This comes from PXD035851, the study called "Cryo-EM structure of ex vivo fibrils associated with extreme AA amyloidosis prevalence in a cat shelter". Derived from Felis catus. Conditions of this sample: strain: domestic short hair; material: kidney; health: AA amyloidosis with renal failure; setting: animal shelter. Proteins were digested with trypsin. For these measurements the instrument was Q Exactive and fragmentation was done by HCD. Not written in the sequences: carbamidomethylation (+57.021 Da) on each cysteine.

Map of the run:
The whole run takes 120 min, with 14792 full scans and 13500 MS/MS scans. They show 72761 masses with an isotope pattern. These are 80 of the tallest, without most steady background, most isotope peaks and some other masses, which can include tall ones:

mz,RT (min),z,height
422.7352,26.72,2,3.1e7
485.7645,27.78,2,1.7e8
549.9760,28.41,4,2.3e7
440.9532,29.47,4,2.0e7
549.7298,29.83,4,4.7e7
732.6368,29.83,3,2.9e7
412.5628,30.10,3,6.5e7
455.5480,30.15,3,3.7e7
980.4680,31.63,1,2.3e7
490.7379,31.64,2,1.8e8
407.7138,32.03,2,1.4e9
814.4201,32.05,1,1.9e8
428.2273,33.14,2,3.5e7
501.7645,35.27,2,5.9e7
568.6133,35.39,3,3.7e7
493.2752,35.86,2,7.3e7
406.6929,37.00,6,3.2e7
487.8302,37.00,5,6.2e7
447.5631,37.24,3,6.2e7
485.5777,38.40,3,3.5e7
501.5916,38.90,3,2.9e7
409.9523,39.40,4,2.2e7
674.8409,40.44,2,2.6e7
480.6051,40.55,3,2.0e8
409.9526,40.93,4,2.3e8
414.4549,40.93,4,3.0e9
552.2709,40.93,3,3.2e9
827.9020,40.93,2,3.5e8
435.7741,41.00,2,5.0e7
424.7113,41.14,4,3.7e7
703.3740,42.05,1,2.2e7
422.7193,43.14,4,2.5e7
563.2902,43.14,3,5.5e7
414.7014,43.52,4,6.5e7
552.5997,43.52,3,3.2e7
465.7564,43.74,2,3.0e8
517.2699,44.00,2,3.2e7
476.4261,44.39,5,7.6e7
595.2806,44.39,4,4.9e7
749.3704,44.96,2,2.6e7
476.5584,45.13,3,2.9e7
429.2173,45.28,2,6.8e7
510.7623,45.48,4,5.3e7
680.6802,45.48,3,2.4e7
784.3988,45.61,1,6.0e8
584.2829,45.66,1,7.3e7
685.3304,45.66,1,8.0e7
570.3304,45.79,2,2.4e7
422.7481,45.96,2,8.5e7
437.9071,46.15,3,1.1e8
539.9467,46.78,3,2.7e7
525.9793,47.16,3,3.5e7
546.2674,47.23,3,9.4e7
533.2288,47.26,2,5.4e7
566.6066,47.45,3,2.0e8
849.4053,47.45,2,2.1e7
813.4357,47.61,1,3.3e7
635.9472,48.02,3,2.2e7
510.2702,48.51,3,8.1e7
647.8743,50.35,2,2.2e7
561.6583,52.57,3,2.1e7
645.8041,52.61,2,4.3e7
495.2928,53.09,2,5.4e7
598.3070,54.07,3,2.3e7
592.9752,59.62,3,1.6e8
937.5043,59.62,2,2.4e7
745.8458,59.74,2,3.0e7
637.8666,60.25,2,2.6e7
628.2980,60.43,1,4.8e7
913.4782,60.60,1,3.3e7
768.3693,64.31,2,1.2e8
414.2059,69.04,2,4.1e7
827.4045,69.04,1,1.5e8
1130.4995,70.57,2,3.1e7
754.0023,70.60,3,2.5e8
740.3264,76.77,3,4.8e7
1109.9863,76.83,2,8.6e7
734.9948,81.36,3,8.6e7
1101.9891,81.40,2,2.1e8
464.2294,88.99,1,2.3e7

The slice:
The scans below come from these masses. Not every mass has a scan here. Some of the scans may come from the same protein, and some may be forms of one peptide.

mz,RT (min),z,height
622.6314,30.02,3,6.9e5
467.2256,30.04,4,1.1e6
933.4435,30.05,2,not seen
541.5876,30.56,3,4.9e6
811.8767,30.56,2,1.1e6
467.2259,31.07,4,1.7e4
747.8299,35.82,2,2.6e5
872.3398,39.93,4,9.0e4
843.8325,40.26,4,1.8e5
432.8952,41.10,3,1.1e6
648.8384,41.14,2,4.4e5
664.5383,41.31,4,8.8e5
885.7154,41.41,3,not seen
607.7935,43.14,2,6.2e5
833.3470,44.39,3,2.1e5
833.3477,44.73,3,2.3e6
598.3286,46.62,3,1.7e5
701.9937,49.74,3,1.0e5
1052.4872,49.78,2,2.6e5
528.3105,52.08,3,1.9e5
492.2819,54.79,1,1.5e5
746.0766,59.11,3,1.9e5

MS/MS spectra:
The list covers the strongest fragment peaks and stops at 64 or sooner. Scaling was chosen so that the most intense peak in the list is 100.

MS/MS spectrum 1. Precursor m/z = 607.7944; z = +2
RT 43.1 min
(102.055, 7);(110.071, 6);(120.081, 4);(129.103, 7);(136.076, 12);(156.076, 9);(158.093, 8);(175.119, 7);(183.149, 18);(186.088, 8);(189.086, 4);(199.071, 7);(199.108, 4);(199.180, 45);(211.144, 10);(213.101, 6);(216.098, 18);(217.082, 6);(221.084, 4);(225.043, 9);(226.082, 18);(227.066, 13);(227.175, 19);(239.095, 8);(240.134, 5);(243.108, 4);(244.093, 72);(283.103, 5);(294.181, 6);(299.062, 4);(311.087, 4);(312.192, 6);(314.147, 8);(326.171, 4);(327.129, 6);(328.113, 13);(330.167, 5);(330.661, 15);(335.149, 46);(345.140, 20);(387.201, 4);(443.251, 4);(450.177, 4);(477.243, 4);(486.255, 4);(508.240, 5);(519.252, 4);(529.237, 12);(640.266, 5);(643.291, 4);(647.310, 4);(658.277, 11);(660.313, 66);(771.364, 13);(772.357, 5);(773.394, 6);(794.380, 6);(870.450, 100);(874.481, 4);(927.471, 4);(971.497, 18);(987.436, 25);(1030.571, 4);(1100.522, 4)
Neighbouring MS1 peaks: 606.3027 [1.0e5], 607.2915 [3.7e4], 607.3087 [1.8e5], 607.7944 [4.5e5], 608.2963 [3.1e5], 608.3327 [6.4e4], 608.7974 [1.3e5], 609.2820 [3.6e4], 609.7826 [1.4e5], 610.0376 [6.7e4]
Fragment ions:
102.06,imm. E
158.09,y1-NH3
175.12,y1
183.15,internal PL-CO
199.11,internal TP
211.14,internal PL
216.10,a2
226.08,b2-H2O
227.07,b2-NH3
244.09,b2
294.18,internal TPL-H2O
312.19,internal TPL
326.17,internal PID
327.13,b3-H2O
328.11,b3-NH3
330.66,y5++
335.15,y2
345.14,b3
387.20,y6++
450.18,y3
477.24,y8-H2O++
486.26,y8++
643.29,y5-NH3
660.31,y5
773.39,y6
870.45,y7
971.50,y8
Top candidate: NETPLPIDCR (0.99)

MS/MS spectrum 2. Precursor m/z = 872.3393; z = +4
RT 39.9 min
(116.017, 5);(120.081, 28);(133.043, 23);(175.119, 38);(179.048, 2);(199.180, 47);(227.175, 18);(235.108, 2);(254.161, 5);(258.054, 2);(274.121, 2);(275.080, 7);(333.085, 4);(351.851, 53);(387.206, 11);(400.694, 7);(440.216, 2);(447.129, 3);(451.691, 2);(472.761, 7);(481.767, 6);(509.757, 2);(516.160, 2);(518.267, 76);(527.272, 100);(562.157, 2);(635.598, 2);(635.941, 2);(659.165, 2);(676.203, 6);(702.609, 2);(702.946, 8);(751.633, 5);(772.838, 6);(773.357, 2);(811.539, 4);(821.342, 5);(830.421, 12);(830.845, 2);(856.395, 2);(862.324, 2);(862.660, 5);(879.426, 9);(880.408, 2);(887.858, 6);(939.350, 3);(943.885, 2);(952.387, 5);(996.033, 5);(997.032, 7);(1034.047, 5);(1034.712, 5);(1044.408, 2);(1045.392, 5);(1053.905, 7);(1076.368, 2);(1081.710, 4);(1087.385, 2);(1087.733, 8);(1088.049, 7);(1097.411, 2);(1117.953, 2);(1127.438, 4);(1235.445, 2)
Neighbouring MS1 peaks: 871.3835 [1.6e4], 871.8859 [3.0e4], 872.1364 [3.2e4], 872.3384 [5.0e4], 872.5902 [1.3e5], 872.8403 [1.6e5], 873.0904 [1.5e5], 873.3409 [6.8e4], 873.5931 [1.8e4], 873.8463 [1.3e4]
Fragment ions:
120.08,imm. F
133.04,imm. C(cam)
175.12,y1
199.18,a2
227.18,b2
235.11,internal FS
254.16,internal PR
274.12,internal LC
275.08,internal CN
333.09,internal DCG
351.85,y8+++
387.21,b3
400.69,y6++
447.13,internal CNGD
518.27,y8-H2O++
527.27,y8++
702.61,y17+++
751.63,y18+++
772.84,y12++
821.34,y13-H2O++
862.32,y21+++
862.66,y21+++ isotope
887.86,y14++
943.89,y15-NH3++
952.39,y15++
996.03,y25+++
1034.05,y26+++
1044.41,y17-H2O++
1087.39,y27+++
1117.95,y18-H2O++
Top candidate: LLCNGDNDCGDFSDEDDCESDPRPPCRDR (0.90)

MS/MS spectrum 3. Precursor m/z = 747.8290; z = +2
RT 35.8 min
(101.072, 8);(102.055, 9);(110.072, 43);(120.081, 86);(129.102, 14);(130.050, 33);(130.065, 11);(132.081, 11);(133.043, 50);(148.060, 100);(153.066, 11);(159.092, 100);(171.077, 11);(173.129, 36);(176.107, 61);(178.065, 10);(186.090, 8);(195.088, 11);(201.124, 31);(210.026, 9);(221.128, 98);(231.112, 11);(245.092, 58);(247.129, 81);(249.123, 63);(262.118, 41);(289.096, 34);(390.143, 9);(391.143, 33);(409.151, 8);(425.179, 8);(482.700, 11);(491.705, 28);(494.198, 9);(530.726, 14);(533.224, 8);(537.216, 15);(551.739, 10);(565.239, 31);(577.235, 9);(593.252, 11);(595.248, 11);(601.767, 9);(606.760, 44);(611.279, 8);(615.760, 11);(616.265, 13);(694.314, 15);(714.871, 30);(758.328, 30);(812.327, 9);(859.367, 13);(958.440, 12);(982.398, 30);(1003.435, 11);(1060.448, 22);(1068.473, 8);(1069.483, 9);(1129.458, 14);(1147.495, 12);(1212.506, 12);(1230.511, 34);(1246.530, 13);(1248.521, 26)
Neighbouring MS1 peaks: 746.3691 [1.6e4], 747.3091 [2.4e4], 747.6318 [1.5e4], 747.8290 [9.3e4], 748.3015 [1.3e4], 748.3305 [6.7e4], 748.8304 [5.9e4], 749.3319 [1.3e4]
Fragment ions:
101.07,imm. Q
102.06,imm. E
110.07,imm. H
120.08,imm. F
130.05,y1-H2O
133.04,imm. C(cam)
148.06,y1
173.13,internal VT-CO
201.12,internal VT
221.13,a2
231.11,b2-H2O
247.13,y2
249.12,b2
289.10,internal CQ
390.14,internal TCQ
391.14,b3-H2O
409.15,b3
425.18,internal THEG
530.73,b9++
537.22,b4
565.24,b10-H2O++
615.76,b11-H2O++
616.27,b11-NH3++
758.33,y7
859.37,y8
958.44,y9
1003.44,b8
1060.45,b9
1069.48,y10-NH3
1129.46,b10-H2O
1147.50,b10
1230.51,b11-H2O
1246.53,y11
1248.52,b11
Top candidate: FTCQVTHEGSTVE (0.99)

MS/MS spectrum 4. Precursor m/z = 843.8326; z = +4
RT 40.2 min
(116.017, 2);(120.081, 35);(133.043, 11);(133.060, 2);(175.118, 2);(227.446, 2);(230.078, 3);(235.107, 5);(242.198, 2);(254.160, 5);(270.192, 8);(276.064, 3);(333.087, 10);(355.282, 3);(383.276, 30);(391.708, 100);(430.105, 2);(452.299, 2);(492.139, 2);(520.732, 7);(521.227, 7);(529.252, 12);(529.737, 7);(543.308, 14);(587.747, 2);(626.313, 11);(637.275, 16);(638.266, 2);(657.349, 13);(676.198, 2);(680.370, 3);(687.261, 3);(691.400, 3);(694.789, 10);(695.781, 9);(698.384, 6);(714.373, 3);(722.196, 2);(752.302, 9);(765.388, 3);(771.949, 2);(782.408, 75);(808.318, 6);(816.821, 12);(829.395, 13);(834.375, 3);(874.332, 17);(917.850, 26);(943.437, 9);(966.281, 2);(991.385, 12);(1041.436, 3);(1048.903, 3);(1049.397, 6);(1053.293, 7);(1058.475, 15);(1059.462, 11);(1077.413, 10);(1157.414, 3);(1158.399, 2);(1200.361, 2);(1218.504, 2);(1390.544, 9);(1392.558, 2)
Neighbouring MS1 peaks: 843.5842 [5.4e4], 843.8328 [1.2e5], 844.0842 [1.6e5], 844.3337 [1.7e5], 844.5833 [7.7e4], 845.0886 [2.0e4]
Fragment ions:
120.08,imm. F
133.04,imm. C(cam)
175.12,y1
230.08,internal DN
235.11,internal FS
242.20,a2
254.16,internal PR
270.19,b2
276.06,internal DC
333.09,internal DCG
355.28,a3
383.28,b3
391.71,y6++
492.14,internal DCES
520.73,b9-H2O++
521.23,b9-NH3++
529.25,y4
529.74,b9++
543.31,b4
637.28,y10++
638.27,b11++
657.35,b5
687.26,b12-NH3++
694.79,y11++
695.78,b12++
714.37,b6
752.30,y12++
765.39,y6-NH3
771.95,y19+++
782.41,y6
808.32,y13-NH3++
816.82,y13++
829.40,b7
874.33,y14++
917.85,y15++
943.44,b8
991.39,y16++
1041.44,b9-NH3
1048.90,y17++
1049.40,y17++ isotope
1058.48,b9
1077.41,y18++
1157.41,y19++
1218.50,b10
1390.54,b12
Top candidate: RLLCNGDNDCGDFSDEDDCESDPRPPCR selected as M+1 (0.99)

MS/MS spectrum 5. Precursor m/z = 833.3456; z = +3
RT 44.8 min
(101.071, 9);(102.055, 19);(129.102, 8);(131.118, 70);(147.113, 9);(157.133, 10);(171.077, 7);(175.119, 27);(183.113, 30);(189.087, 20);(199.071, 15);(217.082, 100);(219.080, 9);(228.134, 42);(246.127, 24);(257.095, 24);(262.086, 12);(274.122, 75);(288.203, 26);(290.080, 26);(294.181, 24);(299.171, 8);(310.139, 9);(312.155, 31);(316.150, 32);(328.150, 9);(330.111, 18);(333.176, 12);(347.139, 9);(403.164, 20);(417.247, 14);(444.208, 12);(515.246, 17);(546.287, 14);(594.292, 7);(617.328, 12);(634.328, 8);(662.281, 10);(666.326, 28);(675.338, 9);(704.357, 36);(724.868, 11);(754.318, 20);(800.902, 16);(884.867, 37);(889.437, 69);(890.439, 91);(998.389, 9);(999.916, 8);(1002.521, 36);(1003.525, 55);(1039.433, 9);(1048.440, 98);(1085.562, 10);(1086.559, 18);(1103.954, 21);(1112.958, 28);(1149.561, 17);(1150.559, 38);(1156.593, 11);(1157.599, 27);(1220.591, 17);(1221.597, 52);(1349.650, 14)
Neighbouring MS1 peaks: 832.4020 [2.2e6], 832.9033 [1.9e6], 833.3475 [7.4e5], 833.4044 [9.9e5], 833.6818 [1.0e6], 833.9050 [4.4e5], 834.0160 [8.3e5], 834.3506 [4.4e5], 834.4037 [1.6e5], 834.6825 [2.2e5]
Fragment ions:
102.06,imm. E
129.10,y1-H2O
147.11,y1
246.13,a2
274.12,b2
294.18,y2
310.14,internal EPT-H2O
328.15,internal EPT
403.16,b3
594.29,y5
754.32,y6
884.87,y14++
998.39,y8
999.92,y16++
1039.43,y17-H2O++
1048.44,y17++
1103.95,y18-H2O++
1112.96,y18++
Top candidate: LCEPTEPCRDLEEDCGNEFK (0.90)
Looks chimeric with: SEVQAM[Oxidation]LGQSAEELR/2 at m/z 832.40, with y1 175.12, b2 217.08, y2 288.20, b3 316.15, y3 417.25, b4 444.21, b5 515.25, y4 546.29, y5 617.33, b6 662.28, y6 704.36, y8 889.44, y9 1002.52, y10 1149.56, y11 1220.59

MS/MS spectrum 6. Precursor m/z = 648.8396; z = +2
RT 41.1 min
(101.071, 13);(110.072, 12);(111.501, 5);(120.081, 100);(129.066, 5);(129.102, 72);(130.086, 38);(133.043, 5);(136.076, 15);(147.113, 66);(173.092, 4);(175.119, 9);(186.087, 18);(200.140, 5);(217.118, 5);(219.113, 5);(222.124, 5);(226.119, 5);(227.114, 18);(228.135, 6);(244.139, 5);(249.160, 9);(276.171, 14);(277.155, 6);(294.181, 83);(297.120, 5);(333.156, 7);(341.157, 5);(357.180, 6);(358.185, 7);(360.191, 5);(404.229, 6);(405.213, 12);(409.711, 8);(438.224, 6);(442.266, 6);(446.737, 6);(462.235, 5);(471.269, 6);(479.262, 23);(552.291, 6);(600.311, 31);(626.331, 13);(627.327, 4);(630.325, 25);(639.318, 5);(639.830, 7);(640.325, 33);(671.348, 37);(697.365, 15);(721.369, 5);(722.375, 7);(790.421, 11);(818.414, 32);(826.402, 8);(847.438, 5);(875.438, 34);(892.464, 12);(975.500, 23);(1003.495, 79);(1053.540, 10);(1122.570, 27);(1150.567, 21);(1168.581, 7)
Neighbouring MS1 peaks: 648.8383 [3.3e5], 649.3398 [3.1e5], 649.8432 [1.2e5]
Fragment ions:
101.07,imm. Q
120.08,imm. F
129.10,y1-H2O
130.09,y1-NH3
147.11,y1
186.09,internal GQ
200.14,internal NI-CO
219.11,internal AF
227.11,b2-NH3
228.14,internal NI
244.14,b2
276.17,y2-H2O
277.16,y2-NH3
294.18,y2
333.16,internal FGQ
341.16,b3-NH3
357.18,internal NIE
358.19,b3
404.23,y3-H2O
405.21,y3-NH3
409.71,b7++
438.22,b8++
462.24,y4-NH3
471.27,b4
479.26,y4
600.31,b5
626.33,y5
639.83,precursor-H2O++
640.33,precursor-NH3++
671.35,b6
697.37,y6
790.42,a7
818.41,b7
826.40,y7
847.44,a8
875.44,b8
975.50,a9
1003.50,b9
1053.54,y9
1122.57,a10
1150.57,b10
Top candidate: SRNIEAFGQFK (0.99)

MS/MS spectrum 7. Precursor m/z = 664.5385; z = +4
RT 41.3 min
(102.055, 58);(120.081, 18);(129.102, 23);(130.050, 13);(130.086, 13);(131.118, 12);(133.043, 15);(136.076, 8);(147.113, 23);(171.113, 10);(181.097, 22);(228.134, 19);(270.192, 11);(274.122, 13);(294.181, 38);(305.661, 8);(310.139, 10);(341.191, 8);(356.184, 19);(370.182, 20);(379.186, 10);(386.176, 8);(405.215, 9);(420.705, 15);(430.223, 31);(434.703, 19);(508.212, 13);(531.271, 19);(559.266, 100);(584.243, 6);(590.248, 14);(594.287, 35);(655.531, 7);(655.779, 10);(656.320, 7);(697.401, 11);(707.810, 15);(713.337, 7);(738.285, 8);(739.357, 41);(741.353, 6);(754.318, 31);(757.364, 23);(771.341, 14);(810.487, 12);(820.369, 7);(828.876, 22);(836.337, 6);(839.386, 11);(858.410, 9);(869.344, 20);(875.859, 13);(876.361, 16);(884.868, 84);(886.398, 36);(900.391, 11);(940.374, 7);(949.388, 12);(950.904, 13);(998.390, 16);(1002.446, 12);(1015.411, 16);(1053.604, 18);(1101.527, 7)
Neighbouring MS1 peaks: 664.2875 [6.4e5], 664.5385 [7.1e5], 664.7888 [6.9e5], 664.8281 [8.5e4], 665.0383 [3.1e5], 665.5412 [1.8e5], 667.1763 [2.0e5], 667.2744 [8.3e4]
Fragment ions:
102.06,imm. E
120.08,imm. F
129.10,y1-H2O
130.09,y1-NH3
133.04,imm. C(cam)
147.11,y1
270.19,b2
274.12,internal LC
294.18,y2
370.18,b6-H2O++
379.19,b6++
405.22,y3-H2O
430.22,b3
434.70,b7-H2O++
531.27,a4
559.27,b4
590.25,y14+++
594.29,y5
656.32,b5
707.81,b11++
739.36,b6-H2O
754.32,y6
757.36,b6
771.34,internal PCRDLE
820.37,b13-NH3++
828.88,b13++
836.34,y13++
869.34,y7
875.86,y14-H2O++
876.36,y14-NH3++
884.87,y14++
940.37,y15-H2O++
949.39,y15++
950.90,b15++
998.39,y8
Top candidate: RLCEPTEPCRDLEEDCGNEFK selected as M+1 (0.99)

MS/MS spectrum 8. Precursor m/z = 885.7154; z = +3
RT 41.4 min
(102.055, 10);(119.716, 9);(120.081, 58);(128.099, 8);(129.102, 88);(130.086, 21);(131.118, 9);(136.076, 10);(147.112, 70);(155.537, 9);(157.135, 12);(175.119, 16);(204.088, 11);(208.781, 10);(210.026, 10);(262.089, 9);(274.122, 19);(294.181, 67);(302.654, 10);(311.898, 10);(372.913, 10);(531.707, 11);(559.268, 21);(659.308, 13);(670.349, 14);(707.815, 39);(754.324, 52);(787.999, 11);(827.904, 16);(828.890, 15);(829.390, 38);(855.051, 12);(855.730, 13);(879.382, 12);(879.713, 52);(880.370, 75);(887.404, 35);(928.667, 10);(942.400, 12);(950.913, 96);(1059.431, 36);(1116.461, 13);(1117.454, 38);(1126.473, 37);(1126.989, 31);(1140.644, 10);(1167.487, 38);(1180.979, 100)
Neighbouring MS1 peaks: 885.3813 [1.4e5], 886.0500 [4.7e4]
Fragment ions:
102.06,imm. E
120.08,imm. F
129.10,y1-H2O
130.09,y1-NH3
147.11,y1
274.12,internal LC
294.18,y2
559.27,b4
707.82,b11++
754.32,y6
828.89,b13++
829.39,b13++ isotope
879.38,precursor-H2O+++
879.71,precursor-NH3+++
942.40,b15-NH3++
950.91,b15++
1059.43,b17++
1116.46,b18++
1126.47,b9-NH3
1180.98,b19++
Top candidate: RLCEPTEPCRDLEEDCGNEFK selected as M+1 (0.90)

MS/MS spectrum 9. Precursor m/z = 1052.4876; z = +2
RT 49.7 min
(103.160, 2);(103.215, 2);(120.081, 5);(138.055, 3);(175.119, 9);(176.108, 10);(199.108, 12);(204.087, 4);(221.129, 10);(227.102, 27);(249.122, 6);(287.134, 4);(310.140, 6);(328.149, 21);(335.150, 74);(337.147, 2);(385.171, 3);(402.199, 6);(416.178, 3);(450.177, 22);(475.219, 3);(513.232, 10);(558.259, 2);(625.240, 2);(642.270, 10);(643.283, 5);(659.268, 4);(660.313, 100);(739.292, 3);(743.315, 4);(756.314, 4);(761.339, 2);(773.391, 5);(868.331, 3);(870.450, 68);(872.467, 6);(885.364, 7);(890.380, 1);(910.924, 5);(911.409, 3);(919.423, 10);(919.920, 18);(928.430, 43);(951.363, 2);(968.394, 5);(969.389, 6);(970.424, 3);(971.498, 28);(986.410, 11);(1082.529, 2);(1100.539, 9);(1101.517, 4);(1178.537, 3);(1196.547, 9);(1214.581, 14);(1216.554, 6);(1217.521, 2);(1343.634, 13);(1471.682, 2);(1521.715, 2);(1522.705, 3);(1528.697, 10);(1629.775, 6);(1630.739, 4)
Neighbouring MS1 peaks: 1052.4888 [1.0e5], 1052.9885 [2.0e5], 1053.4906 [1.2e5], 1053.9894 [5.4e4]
Relative to scan 1, the neutral mass is about 889.39 Da heavier. Shared peaks include that scan's y1, y2, y3, y5, y6, y7 and y8.
Fragment ions:
120.08,imm. F
175.12,y1
199.11,internal TP
221.13,a2
227.10,internal PE
249.12,b2
287.13,internal TGQ
310.14,internal TPE-H2O
328.15,internal TPE
335.15,y2
385.17,internal PETG
416.18,internal ETGQ
450.18,y3
475.22,b4
513.23,internal PETGQ
558.26,b5-H2O
642.27,internal PETGQE
643.28,y5-NH3
660.31,y5
761.34,b7
773.39,y6
870.45,y7
890.38,b8
919.42,y16-H2O++
919.92,y16-NH3++
928.43,y16++
971.50,y8
986.41,b9-H2O
1082.53,y9-H2O
1100.54,y9
1214.58,y10
1343.63,y11
1471.68,y12
1528.70,y13
Top candidate: FTPETGQENETPLPIDCR (0.99)

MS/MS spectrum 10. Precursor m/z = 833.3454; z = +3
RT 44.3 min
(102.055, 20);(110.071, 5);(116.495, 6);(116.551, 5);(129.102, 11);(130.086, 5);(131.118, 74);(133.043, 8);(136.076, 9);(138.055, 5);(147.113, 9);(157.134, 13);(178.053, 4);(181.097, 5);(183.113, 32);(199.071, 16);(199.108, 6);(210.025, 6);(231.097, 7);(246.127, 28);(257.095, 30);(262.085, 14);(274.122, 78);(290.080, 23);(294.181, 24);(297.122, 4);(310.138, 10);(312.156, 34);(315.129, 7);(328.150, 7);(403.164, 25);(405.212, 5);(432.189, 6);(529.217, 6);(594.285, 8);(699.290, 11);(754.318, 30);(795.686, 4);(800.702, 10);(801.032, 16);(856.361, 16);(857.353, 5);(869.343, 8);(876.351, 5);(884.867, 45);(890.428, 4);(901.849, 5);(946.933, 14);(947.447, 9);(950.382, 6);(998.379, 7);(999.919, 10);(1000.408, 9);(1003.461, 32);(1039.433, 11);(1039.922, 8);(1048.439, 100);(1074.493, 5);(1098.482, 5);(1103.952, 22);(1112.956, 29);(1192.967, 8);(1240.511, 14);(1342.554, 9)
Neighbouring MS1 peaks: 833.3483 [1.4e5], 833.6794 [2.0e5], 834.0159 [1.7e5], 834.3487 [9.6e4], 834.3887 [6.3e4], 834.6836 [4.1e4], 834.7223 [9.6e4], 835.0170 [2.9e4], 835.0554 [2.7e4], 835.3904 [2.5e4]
Same precursor as scan 5. Recurring here: that scan's y2, y5, y6, y8, y14++, y16++, y17++ and y18++.
Fragment ions:
102.06,imm. E
129.10,y1-H2O
130.09,y1-NH3
133.04,imm. C(cam)
147.11,y1
181.10,internal PT-H2O
199.11,internal PT
231.10,internal TE
246.13,a2
262.09,internal CE-CO
274.12,b2
290.08,internal CE
294.18,y2
310.14,internal EPT-H2O
328.15,internal EPT
403.16,b3
405.21,y3-H2O
529.22,internal PCRD
594.29,y5
699.29,y17+++
754.32,y6
869.34,y7
876.35,y14-NH3++
884.87,y14++
998.38,y8
999.92,y16++
1039.43,y17-H2O++
1039.92,y17-NH3++
1048.44,y17++
1103.95,y18-H2O++
1112.96,y18++
1192.97,y19++
1240.51,y10
Top candidate: LCEPTEPCRDLEEDCGNEFK (0.99)

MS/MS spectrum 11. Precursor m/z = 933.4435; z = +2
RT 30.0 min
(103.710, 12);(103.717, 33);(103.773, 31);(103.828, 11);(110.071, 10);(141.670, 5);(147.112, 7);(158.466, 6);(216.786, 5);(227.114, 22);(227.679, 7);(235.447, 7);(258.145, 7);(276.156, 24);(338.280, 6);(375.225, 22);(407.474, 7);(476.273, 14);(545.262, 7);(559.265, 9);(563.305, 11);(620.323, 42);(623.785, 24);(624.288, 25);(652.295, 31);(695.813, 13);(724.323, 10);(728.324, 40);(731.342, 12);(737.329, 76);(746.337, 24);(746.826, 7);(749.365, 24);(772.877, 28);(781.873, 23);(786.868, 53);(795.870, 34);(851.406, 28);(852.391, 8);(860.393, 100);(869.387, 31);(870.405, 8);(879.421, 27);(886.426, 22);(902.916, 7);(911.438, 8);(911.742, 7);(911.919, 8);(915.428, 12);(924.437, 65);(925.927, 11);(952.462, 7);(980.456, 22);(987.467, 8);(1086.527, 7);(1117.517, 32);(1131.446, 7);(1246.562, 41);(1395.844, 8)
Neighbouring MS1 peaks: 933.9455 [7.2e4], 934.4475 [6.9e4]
Fragment ions:
110.07,imm. H
147.11,y1
227.11,b2-NH3
258.15,y2-H2O
276.16,y2
375.23,y3
476.27,y4
559.27,b9++
563.31,y5
620.32,y6
623.79,b10++
624.29,a5
652.30,b5
695.81,b12++
737.33,b13-H2O++
746.34,b13++
749.37,y7
786.87,b14-H2O++
795.87,b14++
860.39,b15++
869.39,y8-NH3
879.42,b7
886.43,y8
924.44,precursor-H2O++
952.46,a8
980.46,b8
987.47,y9
1086.53,y10
1117.52,b9
1246.56,b10
Top candidate: SRFTCQVTHEGSTVEK (0.99)

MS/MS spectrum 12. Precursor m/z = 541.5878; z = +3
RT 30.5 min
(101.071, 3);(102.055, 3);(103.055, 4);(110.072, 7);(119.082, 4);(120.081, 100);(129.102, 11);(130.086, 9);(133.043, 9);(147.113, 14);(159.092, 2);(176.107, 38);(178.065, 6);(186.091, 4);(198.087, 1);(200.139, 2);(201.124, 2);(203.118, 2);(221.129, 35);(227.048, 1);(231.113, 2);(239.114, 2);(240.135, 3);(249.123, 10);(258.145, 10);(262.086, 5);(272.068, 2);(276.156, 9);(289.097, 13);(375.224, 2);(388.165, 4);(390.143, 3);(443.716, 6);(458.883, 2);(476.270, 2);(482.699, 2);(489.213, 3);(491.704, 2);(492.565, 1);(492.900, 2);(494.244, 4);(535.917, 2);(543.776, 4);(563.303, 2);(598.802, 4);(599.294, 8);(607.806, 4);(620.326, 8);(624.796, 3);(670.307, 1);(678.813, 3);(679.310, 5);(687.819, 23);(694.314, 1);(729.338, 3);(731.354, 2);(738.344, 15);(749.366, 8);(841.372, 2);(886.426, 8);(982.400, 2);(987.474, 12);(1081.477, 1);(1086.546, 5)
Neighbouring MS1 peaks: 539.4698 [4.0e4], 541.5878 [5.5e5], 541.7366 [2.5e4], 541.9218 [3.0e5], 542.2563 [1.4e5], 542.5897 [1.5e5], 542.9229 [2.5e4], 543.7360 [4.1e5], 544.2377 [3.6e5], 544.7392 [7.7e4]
Relative to scan 3, this peptide measures about 128.10 Da heavier. The peaks in common include scan 3's b2. Moved by the same mass: that scan's y1 to 276.16 (y2 here), y2 to 375.22 (y3 here), y7 to 886.43 (y8 here), y8 to 987.47 (y9 here), y9 to 1086.55 (y10 here).
Fragment ions:
101.07,imm. Q
102.06,imm. E
110.07,imm. H
120.08,imm. F
129.10,y1-H2O
130.09,y1-NH3
133.04,imm. C(cam)
147.11,y1
201.12,internal VT
221.13,a2
231.11,b2-H2O
239.11,internal TH
249.12,b2
258.15,y2-H2O
262.09,internal TC
276.16,y2
289.10,internal CQ
375.22,y3
388.17,internal CQV
390.14,internal TCQ
443.72,y8++
458.88,y12+++
476.27,y4
489.21,internal TCQV
492.57,y13+++
492.90,y13+++ isotope
494.24,y9++
535.92,precursor-NH3+++
543.78,y10++
563.30,y5
598.80,y11-H2O++
599.29,y11-NH3++
607.81,y11++
620.33,y6
678.81,y12-H2O++
679.31,y12-NH3++
687.82,y12++
729.34,y13-H2O++
731.35,y7-H2O
738.34,y13++
749.37,y7
886.43,y8
987.47,y9
1086.55,y10
Top candidate: FTCQVTHEGSTVEK (0.99)

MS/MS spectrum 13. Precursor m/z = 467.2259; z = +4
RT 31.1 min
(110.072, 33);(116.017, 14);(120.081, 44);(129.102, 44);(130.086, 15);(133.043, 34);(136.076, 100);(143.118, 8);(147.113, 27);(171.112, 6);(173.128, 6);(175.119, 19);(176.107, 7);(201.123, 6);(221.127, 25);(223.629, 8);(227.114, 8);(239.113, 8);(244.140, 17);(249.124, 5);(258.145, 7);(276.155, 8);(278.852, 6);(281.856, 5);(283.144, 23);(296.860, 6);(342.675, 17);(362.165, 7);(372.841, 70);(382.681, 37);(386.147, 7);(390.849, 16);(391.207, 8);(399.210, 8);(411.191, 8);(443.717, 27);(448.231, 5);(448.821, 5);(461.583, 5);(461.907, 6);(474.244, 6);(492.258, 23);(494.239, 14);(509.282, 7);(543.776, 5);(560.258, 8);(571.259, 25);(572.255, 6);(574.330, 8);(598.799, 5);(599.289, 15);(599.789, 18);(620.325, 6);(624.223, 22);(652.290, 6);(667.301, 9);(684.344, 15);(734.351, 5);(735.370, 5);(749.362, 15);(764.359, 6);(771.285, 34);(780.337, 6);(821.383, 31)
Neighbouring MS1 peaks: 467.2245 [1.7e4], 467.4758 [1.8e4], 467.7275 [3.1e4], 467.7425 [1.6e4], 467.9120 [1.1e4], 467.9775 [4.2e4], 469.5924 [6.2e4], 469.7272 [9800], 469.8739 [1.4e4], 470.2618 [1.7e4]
Same neutral mass as scan 11, in a different charge state. The peaks in common include scan 11's b5, y1, y2, y6 and y7.
Fragment ions:
110.07,imm. H
120.08,imm. F
129.10,y1-H2O
130.09,y1-NH3
133.04,imm. C(cam)
147.11,y1
227.11,b2-NH3
244.14,b2
258.15,y2-H2O
276.16,y2
391.21,b3
443.72,y8++
474.24,b4-H2O
492.26,b4
494.24,y9++
543.78,y10++
598.80,y11-H2O++
599.29,y11-NH3++
599.79,y11-NH3++ isotope
620.33,y6
652.29,b5
749.36,y7
780.34,b6
Top candidate: SRFTCQVTHEGSTVEK (0.99)

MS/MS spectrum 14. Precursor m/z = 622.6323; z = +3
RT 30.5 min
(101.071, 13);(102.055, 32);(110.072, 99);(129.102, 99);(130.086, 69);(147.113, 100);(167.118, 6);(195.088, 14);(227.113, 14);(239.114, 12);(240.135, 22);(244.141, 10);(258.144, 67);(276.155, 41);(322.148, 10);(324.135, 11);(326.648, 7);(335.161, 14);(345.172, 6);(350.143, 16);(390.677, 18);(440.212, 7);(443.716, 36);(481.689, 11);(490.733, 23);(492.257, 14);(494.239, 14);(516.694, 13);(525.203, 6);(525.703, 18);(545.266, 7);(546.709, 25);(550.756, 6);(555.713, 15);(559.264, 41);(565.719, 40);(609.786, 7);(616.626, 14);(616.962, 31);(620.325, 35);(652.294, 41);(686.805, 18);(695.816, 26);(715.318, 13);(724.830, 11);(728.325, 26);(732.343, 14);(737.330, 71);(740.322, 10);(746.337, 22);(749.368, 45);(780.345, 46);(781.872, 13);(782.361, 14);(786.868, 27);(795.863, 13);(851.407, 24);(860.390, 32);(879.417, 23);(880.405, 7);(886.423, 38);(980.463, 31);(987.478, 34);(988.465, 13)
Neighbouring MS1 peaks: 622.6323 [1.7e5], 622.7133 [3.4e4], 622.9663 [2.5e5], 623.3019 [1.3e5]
The same neutral mass as scan 13, at another charge. Recurring here: scan 13's b5, b6, y1, y2, y6, y7, y8++ and y9++.
Fragment ions:
101.07,imm. Q
102.06,imm. E
110.07,imm. H
129.10,y1-H2O
130.09,y1-NH3
147.11,y1
227.11,b2-NH3
239.11,internal TH
244.14,b2
258.14,y2-H2O
276.16,y2
326.65,b5++
390.68,b6++
440.21,b7++
443.72,y8++
490.73,b8++
492.26,b4
494.24,y9++
550.76,b9-NH3++
559.26,b9++
616.63,precursor-H2O+++
616.96,precursor-NH3+++
620.33,y6
652.29,b5
686.81,b12-H2O++
695.82,b12++
732.34,y7-NH3
737.33,b13-H2O++
746.34,b13++
749.37,y7
780.35,b6
786.87,b14-H2O++
795.86,b14++
860.39,b15++
879.42,b7
886.42,y8
980.46,b8
987.48,y9
Top candidate: SRFTCQVTHEGSTVEK (0.99)

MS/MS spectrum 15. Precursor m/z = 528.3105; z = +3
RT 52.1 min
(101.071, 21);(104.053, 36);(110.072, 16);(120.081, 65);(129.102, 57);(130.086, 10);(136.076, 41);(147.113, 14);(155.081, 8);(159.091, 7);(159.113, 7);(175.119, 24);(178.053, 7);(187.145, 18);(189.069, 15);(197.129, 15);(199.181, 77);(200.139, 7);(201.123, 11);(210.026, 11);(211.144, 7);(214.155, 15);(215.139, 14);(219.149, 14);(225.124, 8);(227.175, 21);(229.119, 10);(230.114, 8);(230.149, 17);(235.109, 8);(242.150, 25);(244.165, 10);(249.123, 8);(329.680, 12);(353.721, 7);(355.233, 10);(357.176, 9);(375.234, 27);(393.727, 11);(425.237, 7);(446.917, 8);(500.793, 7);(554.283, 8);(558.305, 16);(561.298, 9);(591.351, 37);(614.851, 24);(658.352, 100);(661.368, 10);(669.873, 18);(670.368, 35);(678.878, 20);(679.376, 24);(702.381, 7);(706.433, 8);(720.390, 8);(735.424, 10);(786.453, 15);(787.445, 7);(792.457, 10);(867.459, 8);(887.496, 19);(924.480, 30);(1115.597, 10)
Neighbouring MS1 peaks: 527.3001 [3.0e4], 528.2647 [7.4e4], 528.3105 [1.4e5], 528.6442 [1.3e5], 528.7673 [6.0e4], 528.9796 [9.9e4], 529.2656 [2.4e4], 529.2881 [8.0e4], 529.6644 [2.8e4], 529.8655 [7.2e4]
Fragment ions:
101.07,imm. Q
175.12,y1
199.18,a2
227.18,b2
329.68,y6++
355.23,b3
357.18,internal QLD
375.23,y3
393.73,y7++
500.79,y9++
558.31,y10++
561.30,y5
614.85,y11++
658.35,y6
669.87,y12-H2O++
670.37,y12-NH3++
678.88,y12++
679.38,y12++ isotope
735.42,y13++
786.45,y7
887.50,y8
1115.60,y10
Top candidate: LLQLDLTKPADISR (0.99)

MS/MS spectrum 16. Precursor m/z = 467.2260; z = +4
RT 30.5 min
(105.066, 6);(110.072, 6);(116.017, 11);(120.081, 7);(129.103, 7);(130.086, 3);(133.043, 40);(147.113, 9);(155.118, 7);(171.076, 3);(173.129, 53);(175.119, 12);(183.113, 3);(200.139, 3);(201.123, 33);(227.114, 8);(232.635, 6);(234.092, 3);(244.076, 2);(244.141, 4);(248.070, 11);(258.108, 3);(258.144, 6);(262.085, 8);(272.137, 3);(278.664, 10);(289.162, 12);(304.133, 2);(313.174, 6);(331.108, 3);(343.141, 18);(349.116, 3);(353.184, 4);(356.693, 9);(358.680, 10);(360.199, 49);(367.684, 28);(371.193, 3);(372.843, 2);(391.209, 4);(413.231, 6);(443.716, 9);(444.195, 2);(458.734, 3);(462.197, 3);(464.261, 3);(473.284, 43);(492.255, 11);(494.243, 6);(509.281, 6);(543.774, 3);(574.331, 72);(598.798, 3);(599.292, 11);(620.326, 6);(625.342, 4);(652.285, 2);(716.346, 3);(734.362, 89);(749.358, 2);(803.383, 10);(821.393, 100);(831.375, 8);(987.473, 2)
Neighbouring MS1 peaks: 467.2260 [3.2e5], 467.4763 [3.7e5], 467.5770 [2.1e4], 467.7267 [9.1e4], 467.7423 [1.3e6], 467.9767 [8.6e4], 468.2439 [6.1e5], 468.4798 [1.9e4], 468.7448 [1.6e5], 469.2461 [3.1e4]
The same neutral mass as scan 14, in a different charge state and at about the same time. Recurring here: that scan's b4, b5, y1, y6, y7, y8++, y9 and y9++.
Fragment ions:
110.07,imm. H
120.08,imm. F
129.10,y1-H2O
130.09,y1-NH3
133.04,imm. C(cam)
147.11,y1
227.11,b2-NH3
244.14,b2
258.14,y2-H2O
391.21,b3
443.72,y8++
464.26,a4
492.26,b4
494.24,y9++
543.77,y10++
598.80,y11-H2O++
599.29,y11-NH3++
620.33,y6
652.29,b5
749.36,y7
987.47,y9
Top candidate: SRFTCQVTHEGSTVEK (0.90)
Looks chimeric with: ISCTIANR/2 at m/z 467.74, with y1 175.12, b2 201.12, y2 289.16, y3 360.20, y4 473.28, y5 574.33, y6 734.36, y7 821.39

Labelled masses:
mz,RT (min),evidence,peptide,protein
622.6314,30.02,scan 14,SRFTCQVTHEGSTVEK,Ig-like domain-containing protein (A0ABI7XR57)
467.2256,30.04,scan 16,SRFTCQVTHEGSTVEK,Ig-like domain-containing protein (A0ABI7XR57)
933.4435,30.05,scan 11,SRFTCQVTHEGSTVEK,Ig-like domain-containing protein (A0ABI7XR57)
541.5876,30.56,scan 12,FTCQVTHEGSTVEK,Ig-like domain-containing protein (A0ABI7XR57)
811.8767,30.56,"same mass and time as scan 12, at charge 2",FTCQVTHEGSTVEK,Ig-like domain-containing protein (A0ABI7XR57)
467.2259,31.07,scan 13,SRFTCQVTHEGSTVEK,Ig-like domain-containing protein (A0ABI7XR57)
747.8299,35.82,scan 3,FTCQVTHEGSTVE,Ig-like domain-containing protein (A0ABI7XR57)
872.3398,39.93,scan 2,LLCNGDNDCGDFSDEDDCESDPRPPCRDR,Complement component C9 (A0ABI8A5A3)
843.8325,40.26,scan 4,RLLCNGDNDCGDFSDEDDCESDPRPPCR selected as M+1,Complement component C9 (A0ABI8A5A3)
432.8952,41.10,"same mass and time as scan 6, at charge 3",SRNIEAFGQFK,Complement component C9 (A0ABI8A5A3)
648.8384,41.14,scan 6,SRNIEAFGQFK,Complement component C9 (A0ABI8A5A3)
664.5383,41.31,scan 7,RLCEPTEPCRDLEEDCGNEFK selected as M+1,Complement component C9 (A0ABI8A5A3)
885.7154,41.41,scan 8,RLCEPTEPCRDLEEDCGNEFK selected as M+1,Complement component C9 (A0ABI8A5A3)
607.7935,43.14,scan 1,NETPLPIDCR,Complement component C9 (A0ABI8A5A3)
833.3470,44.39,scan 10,LCEPTEPCRDLEEDCGNEFK,Complement component C9 (A0ABI8A5A3)
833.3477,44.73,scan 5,LCEPTEPCRDLEEDCGNEFK,Complement component C9 (A0ABI8A5A3)
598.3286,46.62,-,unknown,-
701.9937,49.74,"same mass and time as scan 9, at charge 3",FTPETGQENETPLPIDCR,Complement component C9 (A0ABI8A5A3)
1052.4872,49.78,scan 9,FTPETGQENETPLPIDCR,Complement component C9 (A0ABI8A5A3)
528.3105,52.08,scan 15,LLQLDLTKPADISR,HSD11B2
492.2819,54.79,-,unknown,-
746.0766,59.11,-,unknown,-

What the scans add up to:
- Scans 1, 2, 4, 5, 6, 7, 8, 9 and 10: 7 peptides of Complement component C9 (C9, A0ABI8A5A3). These scans cover residues 27-44, 64-74, 86-106 and 116-145 of its 562 residues.
- Scans 3, 11, 12, 13, 14 and 16: 3 peptides of Ig-like domain-containing protein (A0ABI7XR57). These scans cover residues 83-98 of its 106 residues.